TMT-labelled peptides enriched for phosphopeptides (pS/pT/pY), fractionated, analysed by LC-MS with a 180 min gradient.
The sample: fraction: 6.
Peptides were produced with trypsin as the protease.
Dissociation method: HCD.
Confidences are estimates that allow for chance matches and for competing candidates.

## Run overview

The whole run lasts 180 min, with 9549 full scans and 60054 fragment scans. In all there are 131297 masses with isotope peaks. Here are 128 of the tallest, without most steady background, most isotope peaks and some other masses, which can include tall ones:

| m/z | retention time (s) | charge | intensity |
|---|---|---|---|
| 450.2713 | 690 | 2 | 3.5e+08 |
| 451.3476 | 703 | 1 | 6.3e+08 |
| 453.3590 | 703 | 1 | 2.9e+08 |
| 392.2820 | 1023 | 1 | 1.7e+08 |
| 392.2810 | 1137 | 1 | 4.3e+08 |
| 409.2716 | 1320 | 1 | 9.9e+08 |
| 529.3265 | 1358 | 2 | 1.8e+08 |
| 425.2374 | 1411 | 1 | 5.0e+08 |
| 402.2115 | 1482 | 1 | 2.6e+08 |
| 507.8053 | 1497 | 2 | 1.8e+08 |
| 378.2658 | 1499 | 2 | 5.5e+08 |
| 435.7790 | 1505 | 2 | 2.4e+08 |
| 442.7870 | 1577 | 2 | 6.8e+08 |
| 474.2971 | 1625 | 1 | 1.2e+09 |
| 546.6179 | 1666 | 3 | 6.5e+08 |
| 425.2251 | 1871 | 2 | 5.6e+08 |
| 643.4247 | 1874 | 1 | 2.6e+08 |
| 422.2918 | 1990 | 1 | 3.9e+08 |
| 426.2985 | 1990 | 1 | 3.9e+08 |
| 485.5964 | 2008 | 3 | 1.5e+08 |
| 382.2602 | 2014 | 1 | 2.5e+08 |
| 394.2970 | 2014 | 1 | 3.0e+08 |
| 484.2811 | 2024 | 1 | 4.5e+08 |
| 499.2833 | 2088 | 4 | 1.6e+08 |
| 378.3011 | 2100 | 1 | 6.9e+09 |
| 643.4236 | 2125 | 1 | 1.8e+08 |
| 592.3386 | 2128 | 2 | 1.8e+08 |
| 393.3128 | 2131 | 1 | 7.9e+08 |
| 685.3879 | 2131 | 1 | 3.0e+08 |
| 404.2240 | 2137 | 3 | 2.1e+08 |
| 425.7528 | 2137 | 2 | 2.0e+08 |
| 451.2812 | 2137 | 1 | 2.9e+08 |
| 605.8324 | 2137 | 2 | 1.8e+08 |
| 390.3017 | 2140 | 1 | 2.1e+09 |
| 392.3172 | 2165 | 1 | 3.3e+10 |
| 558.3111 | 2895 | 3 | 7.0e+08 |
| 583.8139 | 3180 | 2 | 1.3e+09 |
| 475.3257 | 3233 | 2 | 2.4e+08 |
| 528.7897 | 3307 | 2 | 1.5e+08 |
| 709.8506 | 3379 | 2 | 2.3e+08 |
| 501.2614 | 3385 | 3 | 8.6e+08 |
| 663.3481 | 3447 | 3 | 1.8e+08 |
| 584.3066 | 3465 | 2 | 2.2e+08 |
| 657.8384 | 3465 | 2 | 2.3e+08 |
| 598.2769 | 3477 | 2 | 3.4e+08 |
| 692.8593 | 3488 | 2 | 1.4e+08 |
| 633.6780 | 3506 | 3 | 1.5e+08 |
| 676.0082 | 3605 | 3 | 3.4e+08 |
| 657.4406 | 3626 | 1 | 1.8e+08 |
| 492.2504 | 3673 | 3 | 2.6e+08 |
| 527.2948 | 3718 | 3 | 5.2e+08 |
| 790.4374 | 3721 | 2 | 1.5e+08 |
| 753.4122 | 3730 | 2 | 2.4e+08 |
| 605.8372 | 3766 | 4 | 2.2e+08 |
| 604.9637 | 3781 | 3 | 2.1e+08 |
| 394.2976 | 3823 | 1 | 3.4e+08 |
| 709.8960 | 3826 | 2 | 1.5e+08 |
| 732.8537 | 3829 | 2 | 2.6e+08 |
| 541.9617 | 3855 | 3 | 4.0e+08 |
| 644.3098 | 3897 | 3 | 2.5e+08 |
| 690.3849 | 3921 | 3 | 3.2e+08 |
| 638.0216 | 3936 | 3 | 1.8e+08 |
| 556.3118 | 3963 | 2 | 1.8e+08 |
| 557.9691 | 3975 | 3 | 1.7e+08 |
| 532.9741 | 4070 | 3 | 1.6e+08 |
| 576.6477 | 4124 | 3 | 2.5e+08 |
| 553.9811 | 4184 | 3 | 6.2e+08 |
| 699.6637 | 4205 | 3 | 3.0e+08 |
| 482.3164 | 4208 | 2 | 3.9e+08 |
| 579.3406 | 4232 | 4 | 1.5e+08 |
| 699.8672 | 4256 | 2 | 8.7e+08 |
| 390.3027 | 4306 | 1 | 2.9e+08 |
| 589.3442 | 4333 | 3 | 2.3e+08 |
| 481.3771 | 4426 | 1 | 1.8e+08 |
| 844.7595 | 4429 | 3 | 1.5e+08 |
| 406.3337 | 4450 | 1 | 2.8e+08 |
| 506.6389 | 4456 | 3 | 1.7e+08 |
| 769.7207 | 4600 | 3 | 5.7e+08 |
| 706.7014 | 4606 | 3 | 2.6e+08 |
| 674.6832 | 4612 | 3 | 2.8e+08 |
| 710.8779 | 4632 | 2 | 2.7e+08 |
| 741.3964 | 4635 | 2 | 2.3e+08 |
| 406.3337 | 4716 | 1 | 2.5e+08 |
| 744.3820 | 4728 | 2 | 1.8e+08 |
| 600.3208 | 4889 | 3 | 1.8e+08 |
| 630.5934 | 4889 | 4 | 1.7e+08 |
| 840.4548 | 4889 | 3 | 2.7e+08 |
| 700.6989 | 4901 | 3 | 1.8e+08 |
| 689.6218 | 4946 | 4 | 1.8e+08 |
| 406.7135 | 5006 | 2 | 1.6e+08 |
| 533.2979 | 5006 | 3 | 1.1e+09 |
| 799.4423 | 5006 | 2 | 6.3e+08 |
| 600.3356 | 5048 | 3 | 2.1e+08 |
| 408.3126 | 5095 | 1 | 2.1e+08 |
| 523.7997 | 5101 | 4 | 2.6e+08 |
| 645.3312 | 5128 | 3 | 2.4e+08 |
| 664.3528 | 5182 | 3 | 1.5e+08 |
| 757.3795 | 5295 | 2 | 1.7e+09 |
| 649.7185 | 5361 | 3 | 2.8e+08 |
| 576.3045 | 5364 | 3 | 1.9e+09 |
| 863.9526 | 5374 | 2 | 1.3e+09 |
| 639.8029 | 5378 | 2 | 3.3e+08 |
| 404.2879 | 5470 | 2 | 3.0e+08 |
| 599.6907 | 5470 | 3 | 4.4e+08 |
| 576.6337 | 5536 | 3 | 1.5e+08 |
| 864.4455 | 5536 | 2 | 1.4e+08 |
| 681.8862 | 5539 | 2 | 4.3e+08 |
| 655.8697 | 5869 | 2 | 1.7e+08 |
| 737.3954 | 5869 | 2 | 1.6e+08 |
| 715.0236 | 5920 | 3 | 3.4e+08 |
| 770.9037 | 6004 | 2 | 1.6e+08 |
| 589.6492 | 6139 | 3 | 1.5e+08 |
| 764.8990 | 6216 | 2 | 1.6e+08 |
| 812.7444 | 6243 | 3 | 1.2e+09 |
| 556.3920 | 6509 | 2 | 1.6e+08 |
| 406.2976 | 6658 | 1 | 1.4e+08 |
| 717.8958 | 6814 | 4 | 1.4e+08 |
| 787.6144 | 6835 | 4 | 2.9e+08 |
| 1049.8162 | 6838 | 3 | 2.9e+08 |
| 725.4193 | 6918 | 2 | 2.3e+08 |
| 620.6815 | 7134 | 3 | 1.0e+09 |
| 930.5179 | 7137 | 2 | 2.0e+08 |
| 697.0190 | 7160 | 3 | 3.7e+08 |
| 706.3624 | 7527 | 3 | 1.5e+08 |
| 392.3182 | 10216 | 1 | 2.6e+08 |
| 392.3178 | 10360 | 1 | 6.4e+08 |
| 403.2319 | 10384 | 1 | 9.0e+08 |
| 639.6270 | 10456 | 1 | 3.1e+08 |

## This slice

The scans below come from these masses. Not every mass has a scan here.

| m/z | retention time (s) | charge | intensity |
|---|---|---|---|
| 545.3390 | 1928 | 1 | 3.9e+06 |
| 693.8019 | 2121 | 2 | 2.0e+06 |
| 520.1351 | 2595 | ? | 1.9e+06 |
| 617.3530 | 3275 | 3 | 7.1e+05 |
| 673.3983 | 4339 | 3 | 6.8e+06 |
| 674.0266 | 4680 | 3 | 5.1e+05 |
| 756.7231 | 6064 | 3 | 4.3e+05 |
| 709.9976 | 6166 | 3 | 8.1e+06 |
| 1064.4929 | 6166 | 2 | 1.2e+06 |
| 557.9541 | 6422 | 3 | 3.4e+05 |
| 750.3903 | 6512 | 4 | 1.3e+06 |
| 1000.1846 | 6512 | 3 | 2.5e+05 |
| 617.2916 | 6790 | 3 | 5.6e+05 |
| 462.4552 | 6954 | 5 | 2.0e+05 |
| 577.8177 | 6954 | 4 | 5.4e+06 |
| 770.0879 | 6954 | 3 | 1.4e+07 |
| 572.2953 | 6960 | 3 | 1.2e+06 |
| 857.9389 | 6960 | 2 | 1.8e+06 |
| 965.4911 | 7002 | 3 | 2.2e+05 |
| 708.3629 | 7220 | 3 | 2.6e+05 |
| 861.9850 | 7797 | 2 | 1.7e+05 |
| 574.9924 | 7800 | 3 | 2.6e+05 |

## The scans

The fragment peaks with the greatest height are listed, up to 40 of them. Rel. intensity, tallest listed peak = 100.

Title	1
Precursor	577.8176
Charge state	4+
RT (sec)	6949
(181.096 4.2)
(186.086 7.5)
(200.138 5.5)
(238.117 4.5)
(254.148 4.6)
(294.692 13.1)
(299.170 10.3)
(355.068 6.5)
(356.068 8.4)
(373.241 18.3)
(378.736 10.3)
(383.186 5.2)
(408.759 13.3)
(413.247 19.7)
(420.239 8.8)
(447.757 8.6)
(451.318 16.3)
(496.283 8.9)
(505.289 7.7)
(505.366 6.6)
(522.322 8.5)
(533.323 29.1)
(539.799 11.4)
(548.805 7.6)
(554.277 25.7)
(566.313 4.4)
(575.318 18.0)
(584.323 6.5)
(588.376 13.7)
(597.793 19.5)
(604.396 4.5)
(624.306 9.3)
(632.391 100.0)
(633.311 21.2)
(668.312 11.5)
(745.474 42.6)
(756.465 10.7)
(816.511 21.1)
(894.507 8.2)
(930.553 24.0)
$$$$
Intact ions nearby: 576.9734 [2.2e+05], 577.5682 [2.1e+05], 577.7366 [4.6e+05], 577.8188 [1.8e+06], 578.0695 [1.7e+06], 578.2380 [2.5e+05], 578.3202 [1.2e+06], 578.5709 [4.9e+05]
Labelled peaks:
y1 451.318
y2 588.376
y2²⁺ 294.692
y4 756.465
y4²⁺ 378.736
y7²⁺ 554.277
y8²⁺ 597.793
y9²⁺ 633.311
b1 420.239
b2 533.323
b3 632.391
b4 745.474
b5 816.511
b6 930.553
y5-H3PO4²⁺ 413.247
y7-H3PO4²⁺ 505.289
y8-H3PO4²⁺ 548.805
y9-H3PO4²⁺ 584.323
y9-H2O²⁺ 624.306
a3 604.396
AN internal 186.086
LAN internal 299.170
Possible sequences:
  (tmtpro)-DLVLANLASPSS(ph)PAHK(tmtpro) (0.95)

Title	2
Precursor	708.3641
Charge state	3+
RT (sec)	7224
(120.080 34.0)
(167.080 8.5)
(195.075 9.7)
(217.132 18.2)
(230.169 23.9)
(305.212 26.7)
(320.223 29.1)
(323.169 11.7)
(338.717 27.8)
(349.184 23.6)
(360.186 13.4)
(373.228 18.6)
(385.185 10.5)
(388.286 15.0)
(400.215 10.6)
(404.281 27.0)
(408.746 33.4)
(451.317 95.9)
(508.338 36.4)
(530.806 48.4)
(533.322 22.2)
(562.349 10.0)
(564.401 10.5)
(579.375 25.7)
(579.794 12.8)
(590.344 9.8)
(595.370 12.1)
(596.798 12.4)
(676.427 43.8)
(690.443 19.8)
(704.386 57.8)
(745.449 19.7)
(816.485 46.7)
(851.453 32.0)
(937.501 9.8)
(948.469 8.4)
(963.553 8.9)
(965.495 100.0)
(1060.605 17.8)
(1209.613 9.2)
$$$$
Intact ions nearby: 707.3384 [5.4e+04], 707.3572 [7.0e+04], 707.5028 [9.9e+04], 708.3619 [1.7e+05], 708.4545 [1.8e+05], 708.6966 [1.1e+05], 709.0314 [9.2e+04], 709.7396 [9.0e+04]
Labelled peaks:
y1 451.317
y2 579.375
y3 676.427
y3²⁺ 338.717
y7²⁺ 579.794
b1 404.281
b2 533.322
b3 590.344
b4 704.386
b5 851.453
b6 965.495
b8 1209.613
y4-H3PO4 745.449
y4-H3PO4²⁺ 373.228
y5-H3PO4 816.485
y5-H3PO4²⁺ 408.746
y6-H3PO4 963.553
y7-H3PO4 1060.605
y7-H3PO4²⁺ 530.806
b6-NH3 948.469
a3 562.349
a6 937.501
immonium F 120.080
intact tag 305.212
Possible sequences:
  (tmtpro)-VEGNFNPFAS(ph)PQK(tmtpro) (0.99)

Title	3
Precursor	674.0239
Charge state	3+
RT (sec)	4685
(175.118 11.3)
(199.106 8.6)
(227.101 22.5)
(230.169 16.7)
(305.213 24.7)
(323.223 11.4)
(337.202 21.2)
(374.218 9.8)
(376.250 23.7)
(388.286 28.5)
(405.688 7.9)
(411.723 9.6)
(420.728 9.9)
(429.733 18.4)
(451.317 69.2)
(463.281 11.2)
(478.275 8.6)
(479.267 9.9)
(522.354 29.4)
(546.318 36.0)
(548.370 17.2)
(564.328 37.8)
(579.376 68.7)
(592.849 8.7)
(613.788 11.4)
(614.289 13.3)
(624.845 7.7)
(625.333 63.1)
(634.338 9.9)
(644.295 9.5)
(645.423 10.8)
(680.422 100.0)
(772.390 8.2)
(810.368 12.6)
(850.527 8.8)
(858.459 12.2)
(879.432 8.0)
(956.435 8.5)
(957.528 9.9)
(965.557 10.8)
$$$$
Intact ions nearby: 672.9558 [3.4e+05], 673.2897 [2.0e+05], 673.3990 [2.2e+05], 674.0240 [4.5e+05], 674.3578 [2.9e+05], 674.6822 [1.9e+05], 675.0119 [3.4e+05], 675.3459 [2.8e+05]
Labelled peaks:
y1 451.317
y2 522.354
y3 579.376
y4 680.422
y6 850.527
y7 965.557
b1 376.250
b2 463.281
b3 564.328
b6 956.435
b3-H2O 546.318
b5-H2O 810.368
b6-H3PO4 858.459
b7-H3PO4 957.528
TP internal 199.106
intact tag 305.213
Possible sequences:
  (tmtpro)-ASTPS(ph)QVN(deam)GITGAK(tmtpro) (0.90)

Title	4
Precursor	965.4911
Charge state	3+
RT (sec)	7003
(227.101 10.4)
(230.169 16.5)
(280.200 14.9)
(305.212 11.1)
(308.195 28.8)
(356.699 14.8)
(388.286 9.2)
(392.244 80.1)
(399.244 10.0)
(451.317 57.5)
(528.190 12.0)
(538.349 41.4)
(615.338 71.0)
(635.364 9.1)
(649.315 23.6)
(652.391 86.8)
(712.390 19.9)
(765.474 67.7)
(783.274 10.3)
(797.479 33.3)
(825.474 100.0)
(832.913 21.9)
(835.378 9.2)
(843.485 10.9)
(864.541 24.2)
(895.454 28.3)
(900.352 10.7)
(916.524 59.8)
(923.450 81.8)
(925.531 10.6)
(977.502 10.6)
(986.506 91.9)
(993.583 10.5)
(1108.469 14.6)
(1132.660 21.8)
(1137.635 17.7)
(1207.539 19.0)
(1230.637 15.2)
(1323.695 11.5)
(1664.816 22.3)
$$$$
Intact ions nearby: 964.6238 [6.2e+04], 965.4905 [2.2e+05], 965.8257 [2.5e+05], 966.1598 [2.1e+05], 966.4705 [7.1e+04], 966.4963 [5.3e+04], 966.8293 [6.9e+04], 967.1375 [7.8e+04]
Labelled peaks:
y1 451.317
y2 538.349
y3 652.391
y4 765.474
y5 864.541
y6 993.583
y8 1137.635
y10 1323.695
y13 1664.816
y13²⁺ 832.913
y16²⁺ 986.506
b1 392.244
b6 923.450
b9 1230.637
y3-NH3 635.364
y16-H2O²⁺ 977.502
b4-H3PO4 615.338
b5-H3PO4 712.390
b6-H3PO4 825.474
b9-H3PO4 1132.660
a6 895.454
PE internal 227.101
PLP internal 308.195
PEDGE internal 528.190
PPLPED internal 649.315
intact tag 305.212
Possible sequences:
  (tmtpro)-SPGS(ph)PLPPLPEDGEGSEVINSK(tmtpro) (0.98)

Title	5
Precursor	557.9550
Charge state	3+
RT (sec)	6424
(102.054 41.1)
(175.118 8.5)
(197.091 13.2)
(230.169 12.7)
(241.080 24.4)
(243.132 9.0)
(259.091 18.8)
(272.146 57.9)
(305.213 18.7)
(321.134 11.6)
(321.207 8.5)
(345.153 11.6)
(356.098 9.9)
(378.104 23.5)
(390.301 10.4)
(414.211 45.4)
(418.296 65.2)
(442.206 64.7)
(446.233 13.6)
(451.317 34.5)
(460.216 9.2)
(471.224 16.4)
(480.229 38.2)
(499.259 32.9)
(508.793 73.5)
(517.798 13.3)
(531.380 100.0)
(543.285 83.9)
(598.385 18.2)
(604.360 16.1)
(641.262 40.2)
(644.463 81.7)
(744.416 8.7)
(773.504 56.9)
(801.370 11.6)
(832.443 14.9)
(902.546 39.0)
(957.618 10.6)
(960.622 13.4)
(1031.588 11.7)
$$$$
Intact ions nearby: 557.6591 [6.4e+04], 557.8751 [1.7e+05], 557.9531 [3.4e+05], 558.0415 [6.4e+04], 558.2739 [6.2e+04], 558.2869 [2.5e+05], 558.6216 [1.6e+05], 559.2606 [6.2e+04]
Labelled peaks:
y1 175.118
y5 641.262
y5²⁺ 321.134
b1 418.296
b2 531.380
b3 644.463
b4 773.504
b5 902.546
b6 1031.588
y4-H3PO4 446.233
y5-H3PO4 543.285
y5-H3PO4²⁺ 272.146
y7-H3PO4 801.370
a1 390.301
EE-H2O internal 241.080
LE internal 243.132
EE internal 259.091
immonium E 102.054
intact tag 305.213
Possible sequences:
  (tmtpro)-LLLEEEPTTS(ph)R (0.55)
  (tmtpro)-LLLEEEPT(ph)TSR (0.30)
  (tmtpro)-LLLEEEPTT(ph)SR (0.15)
The peaks do not settle the modification site.

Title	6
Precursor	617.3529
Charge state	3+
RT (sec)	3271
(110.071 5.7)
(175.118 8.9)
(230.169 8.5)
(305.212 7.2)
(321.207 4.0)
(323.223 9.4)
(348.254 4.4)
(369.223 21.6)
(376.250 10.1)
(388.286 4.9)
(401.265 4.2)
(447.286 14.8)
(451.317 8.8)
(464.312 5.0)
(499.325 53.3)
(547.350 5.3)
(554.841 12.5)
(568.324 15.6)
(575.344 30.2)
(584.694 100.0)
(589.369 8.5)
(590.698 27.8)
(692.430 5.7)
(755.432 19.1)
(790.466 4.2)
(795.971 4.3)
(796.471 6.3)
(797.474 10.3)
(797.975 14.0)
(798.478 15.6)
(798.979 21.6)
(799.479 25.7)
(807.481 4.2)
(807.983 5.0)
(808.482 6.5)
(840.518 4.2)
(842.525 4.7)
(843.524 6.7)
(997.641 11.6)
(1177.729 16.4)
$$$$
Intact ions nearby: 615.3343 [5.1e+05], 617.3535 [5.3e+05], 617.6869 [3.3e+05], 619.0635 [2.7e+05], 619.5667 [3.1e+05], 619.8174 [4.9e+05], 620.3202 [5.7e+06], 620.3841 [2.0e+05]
Labelled peaks:
y1 175.118
y3 369.223
y4²⁺ 401.265
y6 997.641
y6²⁺ 499.325
b1 376.250
b2 447.286
b3 575.344
y8-H3PO4 1177.729
y8-H3PO4²⁺ 589.369
b5-H3PO4 755.432
b8-H3PO4²⁺ 692.430
a1 348.254
a3 547.350
p-H3PO4³⁺ 584.694
intact tag 305.212
Possible sequences:
  (tmtpro)-AAQPT(ph)PVK(tmtpro)PPR (0.99)

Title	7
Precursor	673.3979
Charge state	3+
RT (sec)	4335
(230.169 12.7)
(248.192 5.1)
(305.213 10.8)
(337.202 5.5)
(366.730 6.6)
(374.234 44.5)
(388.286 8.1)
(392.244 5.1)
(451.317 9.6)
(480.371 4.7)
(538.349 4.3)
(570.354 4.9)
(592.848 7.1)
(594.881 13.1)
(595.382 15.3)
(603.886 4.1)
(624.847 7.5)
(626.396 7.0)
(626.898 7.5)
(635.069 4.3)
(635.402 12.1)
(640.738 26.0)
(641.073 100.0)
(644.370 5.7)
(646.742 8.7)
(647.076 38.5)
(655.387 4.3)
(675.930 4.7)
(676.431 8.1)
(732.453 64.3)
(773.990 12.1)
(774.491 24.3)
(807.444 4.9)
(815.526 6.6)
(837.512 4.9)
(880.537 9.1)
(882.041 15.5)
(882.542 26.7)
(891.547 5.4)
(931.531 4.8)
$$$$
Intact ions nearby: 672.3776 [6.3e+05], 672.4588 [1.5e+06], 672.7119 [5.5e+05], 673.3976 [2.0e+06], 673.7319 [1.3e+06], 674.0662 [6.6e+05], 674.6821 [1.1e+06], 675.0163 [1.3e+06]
Labelled peaks:
y1 451.317
y2 538.349
y3 635.402
y4 732.453
y4²⁺ 366.730
y6²⁺ 626.396
y7²⁺ 675.930
y9²⁺ 773.990
b3-H3PO4 570.354
b6-H3PO4²⁺ 594.881
p-H3PO4³⁺ 640.738
PVVSK(tmtpro) internal 815.526
intact tag 305.213
b6-H3PO4²⁺ isotope 595.382
y6²⁺ isotope 626.898
Possible sequences:
  (tmtpro)-S(ph)PVVSK(tmtpro)PPSK(tmtpro) (0.98)

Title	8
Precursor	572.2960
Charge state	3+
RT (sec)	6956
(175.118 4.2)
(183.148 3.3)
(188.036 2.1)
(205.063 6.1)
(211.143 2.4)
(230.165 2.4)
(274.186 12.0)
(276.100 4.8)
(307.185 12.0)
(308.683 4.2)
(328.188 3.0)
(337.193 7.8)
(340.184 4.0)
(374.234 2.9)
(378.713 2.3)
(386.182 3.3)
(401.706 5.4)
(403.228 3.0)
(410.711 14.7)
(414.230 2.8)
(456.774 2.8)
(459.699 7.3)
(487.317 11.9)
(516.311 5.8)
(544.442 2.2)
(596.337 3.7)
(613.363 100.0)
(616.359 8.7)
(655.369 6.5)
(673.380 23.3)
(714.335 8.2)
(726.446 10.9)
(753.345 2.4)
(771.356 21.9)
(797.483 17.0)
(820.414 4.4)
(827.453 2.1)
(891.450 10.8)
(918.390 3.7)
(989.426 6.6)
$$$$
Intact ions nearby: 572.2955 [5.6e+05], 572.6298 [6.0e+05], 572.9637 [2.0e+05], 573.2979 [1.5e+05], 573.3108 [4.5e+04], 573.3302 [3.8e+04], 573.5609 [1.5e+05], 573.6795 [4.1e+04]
Labelled peaks:
y1 175.118
y2 274.186
y3 403.228
y4 516.311
y5 613.363
y5²⁺ 307.185
y6 726.446
y7 797.483
b6 714.335
b7 771.356
b7²⁺ 386.182
b8 918.390
b8²⁺ 459.699
b9 989.426
y5-NH3 596.337
b7-H2O 753.345
LP-CO internal 183.148
GM(ox) internal 205.063
LP internal 211.143
GM(ox)A internal 276.100
PLE internal 340.184
Possible sequences:
  (ac)-ADRSLEGM(ox)ALPLEVR (0.99)

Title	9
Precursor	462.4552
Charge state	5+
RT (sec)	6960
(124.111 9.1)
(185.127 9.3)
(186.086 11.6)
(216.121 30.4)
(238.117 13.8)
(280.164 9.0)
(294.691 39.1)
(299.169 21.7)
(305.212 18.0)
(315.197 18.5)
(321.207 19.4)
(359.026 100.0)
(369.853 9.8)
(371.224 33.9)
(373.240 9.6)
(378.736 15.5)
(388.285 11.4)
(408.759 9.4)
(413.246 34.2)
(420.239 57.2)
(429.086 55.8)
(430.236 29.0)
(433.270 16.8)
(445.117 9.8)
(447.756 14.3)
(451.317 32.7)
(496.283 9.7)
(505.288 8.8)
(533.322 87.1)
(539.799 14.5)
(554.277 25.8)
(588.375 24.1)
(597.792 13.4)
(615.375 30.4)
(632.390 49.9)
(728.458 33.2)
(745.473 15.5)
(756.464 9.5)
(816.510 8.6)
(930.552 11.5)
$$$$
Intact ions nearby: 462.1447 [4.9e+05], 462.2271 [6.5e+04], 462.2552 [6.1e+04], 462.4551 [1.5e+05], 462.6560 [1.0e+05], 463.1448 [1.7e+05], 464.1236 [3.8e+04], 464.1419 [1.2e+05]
Same neutral mass as scan 1, in a different charge state and at about the same time. Shared peaks include that scan's b6, y1, y2, y2²⁺, y4, y4²⁺, y7²⁺ and y8²⁺.
Labelled peaks:
y1 451.317
y2 588.375
y2²⁺ 294.691
y4 756.464
y4²⁺ 378.736
y7²⁺ 554.277
y7³⁺ 369.853
y8²⁺ 597.792
b1 420.239
b2 533.322
b3 632.390
b4 745.473
b5 816.510
b6 930.552
y5-H3PO4²⁺ 413.246
y7-H3PO4²⁺ 505.288
LA internal 185.127
AN internal 186.086
LAN internal 299.169
intact tag 305.212
Possible sequences:
  (tmtpro)-DLVLANLASPSS(ph)PAHK(tmtpro) (0.95)

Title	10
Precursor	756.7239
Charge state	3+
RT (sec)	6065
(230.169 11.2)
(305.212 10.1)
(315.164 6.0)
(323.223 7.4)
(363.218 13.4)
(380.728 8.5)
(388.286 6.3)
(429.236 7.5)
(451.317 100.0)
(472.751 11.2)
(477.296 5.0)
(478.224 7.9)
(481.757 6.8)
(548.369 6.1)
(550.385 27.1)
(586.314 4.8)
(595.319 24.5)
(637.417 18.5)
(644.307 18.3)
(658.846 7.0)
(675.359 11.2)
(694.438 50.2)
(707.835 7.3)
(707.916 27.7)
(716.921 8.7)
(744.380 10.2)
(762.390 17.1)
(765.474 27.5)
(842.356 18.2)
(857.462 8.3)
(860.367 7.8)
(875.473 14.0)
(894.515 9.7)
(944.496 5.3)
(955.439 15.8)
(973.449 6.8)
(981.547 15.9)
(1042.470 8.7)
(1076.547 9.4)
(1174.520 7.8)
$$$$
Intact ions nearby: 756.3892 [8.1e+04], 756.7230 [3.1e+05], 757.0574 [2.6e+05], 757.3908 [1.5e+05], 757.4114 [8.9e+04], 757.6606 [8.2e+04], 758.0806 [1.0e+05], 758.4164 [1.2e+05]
Labelled peaks:
y1 451.317
y2 550.385
y3 637.417
y4 694.438
y5 765.474
y6 894.515
y7 981.547
b2 477.296
b5 860.367
b6 973.449
b8 1174.520
b4-H3PO4 675.359
b5-H3PO4 762.390
b5-H2O 842.356
b6-H3PO4 875.473
b6-H2O 955.439
b7-H2O 1042.470
b8-H3PO4 1076.547
ISN internal 315.164
intact tag 305.212
Possible sequences:
  (tmtpro)-TAS(ph)ESISNLSEAGSVK(tmtpro) (0.95)

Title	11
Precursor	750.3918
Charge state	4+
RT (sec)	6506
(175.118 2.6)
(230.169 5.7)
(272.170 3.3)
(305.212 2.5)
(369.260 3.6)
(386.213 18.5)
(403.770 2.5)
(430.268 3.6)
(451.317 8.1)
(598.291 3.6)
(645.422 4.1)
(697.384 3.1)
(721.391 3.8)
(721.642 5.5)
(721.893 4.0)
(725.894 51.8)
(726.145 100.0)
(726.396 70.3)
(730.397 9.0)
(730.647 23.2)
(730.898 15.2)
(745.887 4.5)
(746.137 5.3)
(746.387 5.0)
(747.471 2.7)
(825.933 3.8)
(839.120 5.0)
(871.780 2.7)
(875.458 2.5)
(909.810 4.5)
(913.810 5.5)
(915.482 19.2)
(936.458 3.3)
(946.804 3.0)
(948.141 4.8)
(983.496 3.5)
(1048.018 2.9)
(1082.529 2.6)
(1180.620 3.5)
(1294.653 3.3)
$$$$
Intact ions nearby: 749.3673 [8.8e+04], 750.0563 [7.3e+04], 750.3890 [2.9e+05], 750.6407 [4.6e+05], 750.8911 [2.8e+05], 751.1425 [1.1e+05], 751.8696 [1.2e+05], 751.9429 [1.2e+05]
Labelled peaks:
y1 175.118
y2 272.170
y3 386.213
y5 598.291
y15²⁺ 825.933
y16²⁺ 875.458
y18²⁺ 983.496
y19²⁺ 1048.018
b1²⁺ 369.260
b18³⁺ 871.780
y8-NH3 936.458
y20-H3PO4²⁺ 1082.529
b2-H3PO4²⁺ 403.770
p-H3PO4⁴⁺ 725.894
p-H2O⁴⁺ 745.887
p-NH3⁴⁺ 746.137
intact tag 305.212
p-H3PO4⁴⁺ isotope 726.145
p-H3PO4⁴⁺ 2nd isotope 726.396
p-NH3⁴⁺ isotope 746.387
Possible sequences:
  (tmtpro)-K(tmtpro)S(ph)ESEVEEAAAIIAQRPDNPR (0.90)

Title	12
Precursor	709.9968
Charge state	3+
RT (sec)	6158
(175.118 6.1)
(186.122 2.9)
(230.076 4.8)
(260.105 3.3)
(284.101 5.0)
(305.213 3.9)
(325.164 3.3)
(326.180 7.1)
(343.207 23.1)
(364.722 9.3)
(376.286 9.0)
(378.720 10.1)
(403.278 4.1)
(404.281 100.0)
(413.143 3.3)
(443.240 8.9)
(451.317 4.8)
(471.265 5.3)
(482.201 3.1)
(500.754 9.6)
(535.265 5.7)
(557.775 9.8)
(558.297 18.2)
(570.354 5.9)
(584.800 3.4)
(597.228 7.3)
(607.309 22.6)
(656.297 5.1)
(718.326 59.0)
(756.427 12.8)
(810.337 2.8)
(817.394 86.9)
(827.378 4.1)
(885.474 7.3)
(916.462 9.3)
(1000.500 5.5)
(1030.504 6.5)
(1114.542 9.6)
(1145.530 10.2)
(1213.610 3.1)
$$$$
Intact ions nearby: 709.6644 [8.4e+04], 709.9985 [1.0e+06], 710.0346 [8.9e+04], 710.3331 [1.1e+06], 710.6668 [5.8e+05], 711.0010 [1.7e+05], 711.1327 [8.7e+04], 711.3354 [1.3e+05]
Labelled peaks:
y1 175.118
y3 343.207
y4 471.265
y5 558.297
y6 718.326
y7 817.394
y8 916.462
y9 1030.504
y10 1145.530
b1 404.281
y3-NH3 326.180
b3-H3PO4 570.354
b4-H3PO4 756.427
b5-H3PO4 885.474
b6-H3PO4 1000.500
b7-H3PO4 1114.542
b8-H3PO4 1213.610
a1 376.286
DN internal 230.076
VC(cam) internal 260.105
intact tag 305.213
Possible sequences:
  (tmtpro)-VPS(ph)WEDNVVC(cam)SQPAR (0.98)

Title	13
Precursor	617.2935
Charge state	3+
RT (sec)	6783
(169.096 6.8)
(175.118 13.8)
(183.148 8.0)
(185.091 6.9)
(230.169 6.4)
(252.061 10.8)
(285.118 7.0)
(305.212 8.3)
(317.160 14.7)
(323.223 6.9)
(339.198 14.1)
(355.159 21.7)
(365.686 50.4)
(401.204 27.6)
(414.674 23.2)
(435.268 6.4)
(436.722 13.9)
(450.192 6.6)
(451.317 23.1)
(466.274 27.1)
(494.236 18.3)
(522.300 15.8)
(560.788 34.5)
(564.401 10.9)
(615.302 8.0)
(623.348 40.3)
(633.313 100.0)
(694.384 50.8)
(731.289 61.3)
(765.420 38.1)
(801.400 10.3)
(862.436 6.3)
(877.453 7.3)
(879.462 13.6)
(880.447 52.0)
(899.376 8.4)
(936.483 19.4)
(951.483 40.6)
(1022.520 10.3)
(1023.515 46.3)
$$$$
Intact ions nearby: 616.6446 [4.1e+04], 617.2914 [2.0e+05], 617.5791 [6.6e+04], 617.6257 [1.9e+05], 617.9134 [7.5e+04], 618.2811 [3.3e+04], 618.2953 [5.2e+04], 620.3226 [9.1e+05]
Labelled peaks:
y1 175.118
y3 435.268
y4 522.300
y5 623.348
y6 694.384
y7 765.420
y8 880.447
y9 951.483
y10 1022.520
b4 731.289
b6 899.376
y8-H2O 862.436
b4-H3PO4 633.313
b6-H3PO4 801.400
PA internal 169.096
DPAA internal 355.159
intact tag 305.212
Possible sequences:
  (tmtpro)-S(ph)GSDPAADAATSFLR (0.55)
  (tmtpro)-SGS(ph)DPAADAATSFLR (0.40)
The peaks do not settle the modification site.

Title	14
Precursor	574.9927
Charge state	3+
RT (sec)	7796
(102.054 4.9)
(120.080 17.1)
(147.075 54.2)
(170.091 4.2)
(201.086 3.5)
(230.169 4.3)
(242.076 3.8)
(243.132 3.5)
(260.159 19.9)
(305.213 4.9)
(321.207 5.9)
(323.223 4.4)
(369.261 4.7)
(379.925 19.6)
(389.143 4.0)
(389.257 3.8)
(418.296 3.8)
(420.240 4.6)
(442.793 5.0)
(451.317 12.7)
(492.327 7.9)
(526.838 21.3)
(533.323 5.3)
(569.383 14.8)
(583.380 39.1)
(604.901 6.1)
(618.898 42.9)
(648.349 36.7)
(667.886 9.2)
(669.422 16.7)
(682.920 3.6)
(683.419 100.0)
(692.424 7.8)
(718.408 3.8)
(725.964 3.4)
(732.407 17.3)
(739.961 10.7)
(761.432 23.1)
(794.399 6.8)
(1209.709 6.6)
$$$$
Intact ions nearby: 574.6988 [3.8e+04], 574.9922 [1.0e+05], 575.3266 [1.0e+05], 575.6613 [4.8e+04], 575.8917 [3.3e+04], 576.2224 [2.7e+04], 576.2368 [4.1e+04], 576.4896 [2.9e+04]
Labelled peaks:
y1 147.075
y2 260.159
b1²⁺ 369.261
b2²⁺ 442.793
b3²⁺ 492.327
b6²⁺ 667.886
b7²⁺ 732.407
y2-NH3 243.132
b4-H3PO4²⁺ 526.838
b5-H3PO4²⁺ 583.380
b6-H3PO4²⁺ 618.898
b7-H3PO4²⁺ 683.419
b8-H3PO4²⁺ 739.961
AE internal 201.086
immonium E 102.054
immonium F 120.080
intact tag 305.213
Possible sequences:
  (tmtpro)-K(tmtpro)FVS(ph)LAELQ (0.99)

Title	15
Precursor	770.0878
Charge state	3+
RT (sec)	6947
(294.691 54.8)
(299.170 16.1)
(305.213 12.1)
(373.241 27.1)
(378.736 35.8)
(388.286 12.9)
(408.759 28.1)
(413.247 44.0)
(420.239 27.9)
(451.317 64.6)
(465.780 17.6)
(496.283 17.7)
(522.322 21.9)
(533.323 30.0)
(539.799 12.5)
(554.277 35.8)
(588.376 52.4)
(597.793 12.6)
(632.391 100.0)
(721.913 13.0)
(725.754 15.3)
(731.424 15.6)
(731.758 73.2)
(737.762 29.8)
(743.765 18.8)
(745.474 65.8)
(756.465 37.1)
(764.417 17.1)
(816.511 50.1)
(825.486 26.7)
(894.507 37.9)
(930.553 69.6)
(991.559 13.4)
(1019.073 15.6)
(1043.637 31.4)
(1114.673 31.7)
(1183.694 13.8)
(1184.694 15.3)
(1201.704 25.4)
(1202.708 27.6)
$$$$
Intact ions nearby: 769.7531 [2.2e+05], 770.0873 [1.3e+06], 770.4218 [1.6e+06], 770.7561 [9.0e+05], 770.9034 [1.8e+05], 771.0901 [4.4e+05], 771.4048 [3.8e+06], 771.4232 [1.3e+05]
Same neutral mass as scan 1, at another charge and at about the same time. Shared peaks include that scan's b6, y1, y2, y2²⁺, y4, y4²⁺, y7²⁺ and y8²⁺.
Labelled peaks:
y1 451.317
y2 588.376
y2²⁺ 294.691
y4 756.465
y4²⁺ 378.736
y7²⁺ 554.277
y8²⁺ 597.793
b1 420.239
b2 533.323
b3 632.391
b4 745.474
b5 816.511
b6 930.553
b7 1043.637
b8 1114.673
b9 1201.704
y5-H3PO4 825.486
y5-H3PO4²⁺ 413.247
b9-H2O 1183.694
p-NH3³⁺ 764.417
LAN internal 299.170
intact tag 305.213
b9-H2O isotope 1184.694
b9 isotope 1202.708
Possible sequences:
  (tmtpro)-DLVLANLASPSS(ph)PAHK(tmtpro) (0.95)

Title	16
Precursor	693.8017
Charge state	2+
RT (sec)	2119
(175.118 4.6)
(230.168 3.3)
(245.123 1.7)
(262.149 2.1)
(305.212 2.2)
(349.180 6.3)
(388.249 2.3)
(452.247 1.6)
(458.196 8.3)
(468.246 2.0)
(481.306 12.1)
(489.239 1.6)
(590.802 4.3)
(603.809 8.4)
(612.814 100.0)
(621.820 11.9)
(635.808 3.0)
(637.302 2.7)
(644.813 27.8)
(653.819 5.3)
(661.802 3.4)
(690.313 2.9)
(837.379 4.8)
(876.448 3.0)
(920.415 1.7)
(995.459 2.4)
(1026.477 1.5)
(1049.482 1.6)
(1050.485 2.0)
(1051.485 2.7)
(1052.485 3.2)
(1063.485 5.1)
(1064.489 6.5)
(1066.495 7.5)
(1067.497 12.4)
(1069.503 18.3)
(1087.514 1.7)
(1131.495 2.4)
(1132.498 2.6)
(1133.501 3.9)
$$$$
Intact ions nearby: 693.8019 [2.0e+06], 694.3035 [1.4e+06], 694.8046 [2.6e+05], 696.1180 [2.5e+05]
Labelled peaks:
y1 175.118
y2 262.149
y3 349.180
b1 452.247
y2-NH3 245.123
y5-H2O 489.239
y8-H3PO4 690.313
y9-H3PO4 837.379
p-H3PO4²⁺ 644.813
p-CH4SO²⁺ 661.802
intact tag 305.212
Possible sequences:
  (tmtpro)-M(ox)FGGS(ph)GTSSR (0.60)
  (tmtpro)-M(ox)FGGSGT(ph)SSR (0.20)
The peaks do not settle the modification site.

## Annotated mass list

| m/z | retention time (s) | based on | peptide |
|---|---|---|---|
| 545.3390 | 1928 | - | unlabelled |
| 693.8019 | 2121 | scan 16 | (tmtpro)-M(ox)FGGS(ph)GTSSR (uncertain) |
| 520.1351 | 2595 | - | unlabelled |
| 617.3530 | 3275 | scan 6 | (tmtpro)-AAQPT(ph)PVK(tmtpro)PPR |
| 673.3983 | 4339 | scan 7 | (tmtpro)-S(ph)PVVSK(tmtpro)PPSK(tmtpro) |
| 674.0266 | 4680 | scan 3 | (tmtpro)-ASTPS(ph)QVN(deam)GITGAK(tmtpro) |
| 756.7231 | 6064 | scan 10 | (tmtpro)-TAS(ph)ESISNLSEAGSVK(tmtpro) |
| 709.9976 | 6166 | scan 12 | (tmtpro)-VPS(ph)WEDNVVC(cam)SQPAR |
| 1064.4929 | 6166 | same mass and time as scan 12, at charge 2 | (tmtpro)-VPS(ph)WEDNVVC(cam)SQPAR |
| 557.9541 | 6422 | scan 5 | (tmtpro)-LLLEEEPTTS(ph)R (site uncertain) |
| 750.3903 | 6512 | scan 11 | (tmtpro)-K(tmtpro)S(ph)ESEVEEAAAIIAQRPDNPR |
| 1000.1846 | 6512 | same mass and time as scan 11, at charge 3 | (tmtpro)-K(tmtpro)S(ph)ESEVEEAAAIIAQRPDNPR |
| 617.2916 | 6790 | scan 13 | (tmtpro)-S(ph)GSDPAADAATSFLR (site uncertain) |
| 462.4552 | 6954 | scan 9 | (tmtpro)-DLVLANLASPSS(ph)PAHK(tmtpro) |
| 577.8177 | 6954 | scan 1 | (tmtpro)-DLVLANLASPSS(ph)PAHK(tmtpro) |
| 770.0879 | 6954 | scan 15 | (tmtpro)-DLVLANLASPSS(ph)PAHK(tmtpro) |
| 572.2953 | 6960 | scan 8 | (ac)-ADRSLEGM(ox)ALPLEVR |
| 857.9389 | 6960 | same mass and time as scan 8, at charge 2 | (ac)-ADRSLEGM(ox)ALPLEVR |
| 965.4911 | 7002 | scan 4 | (tmtpro)-SPGS(ph)PLPPLPEDGEGSEVINSK(tmtpro) |
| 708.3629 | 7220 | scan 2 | (tmtpro)-VEGNFNPFAS(ph)PQK(tmtpro) |
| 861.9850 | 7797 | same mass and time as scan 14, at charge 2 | (tmtpro)-K(tmtpro)FVS(ph)LAELQ |
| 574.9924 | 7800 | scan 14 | (tmtpro)-K(tmtpro)FVS(ph)LAELQ |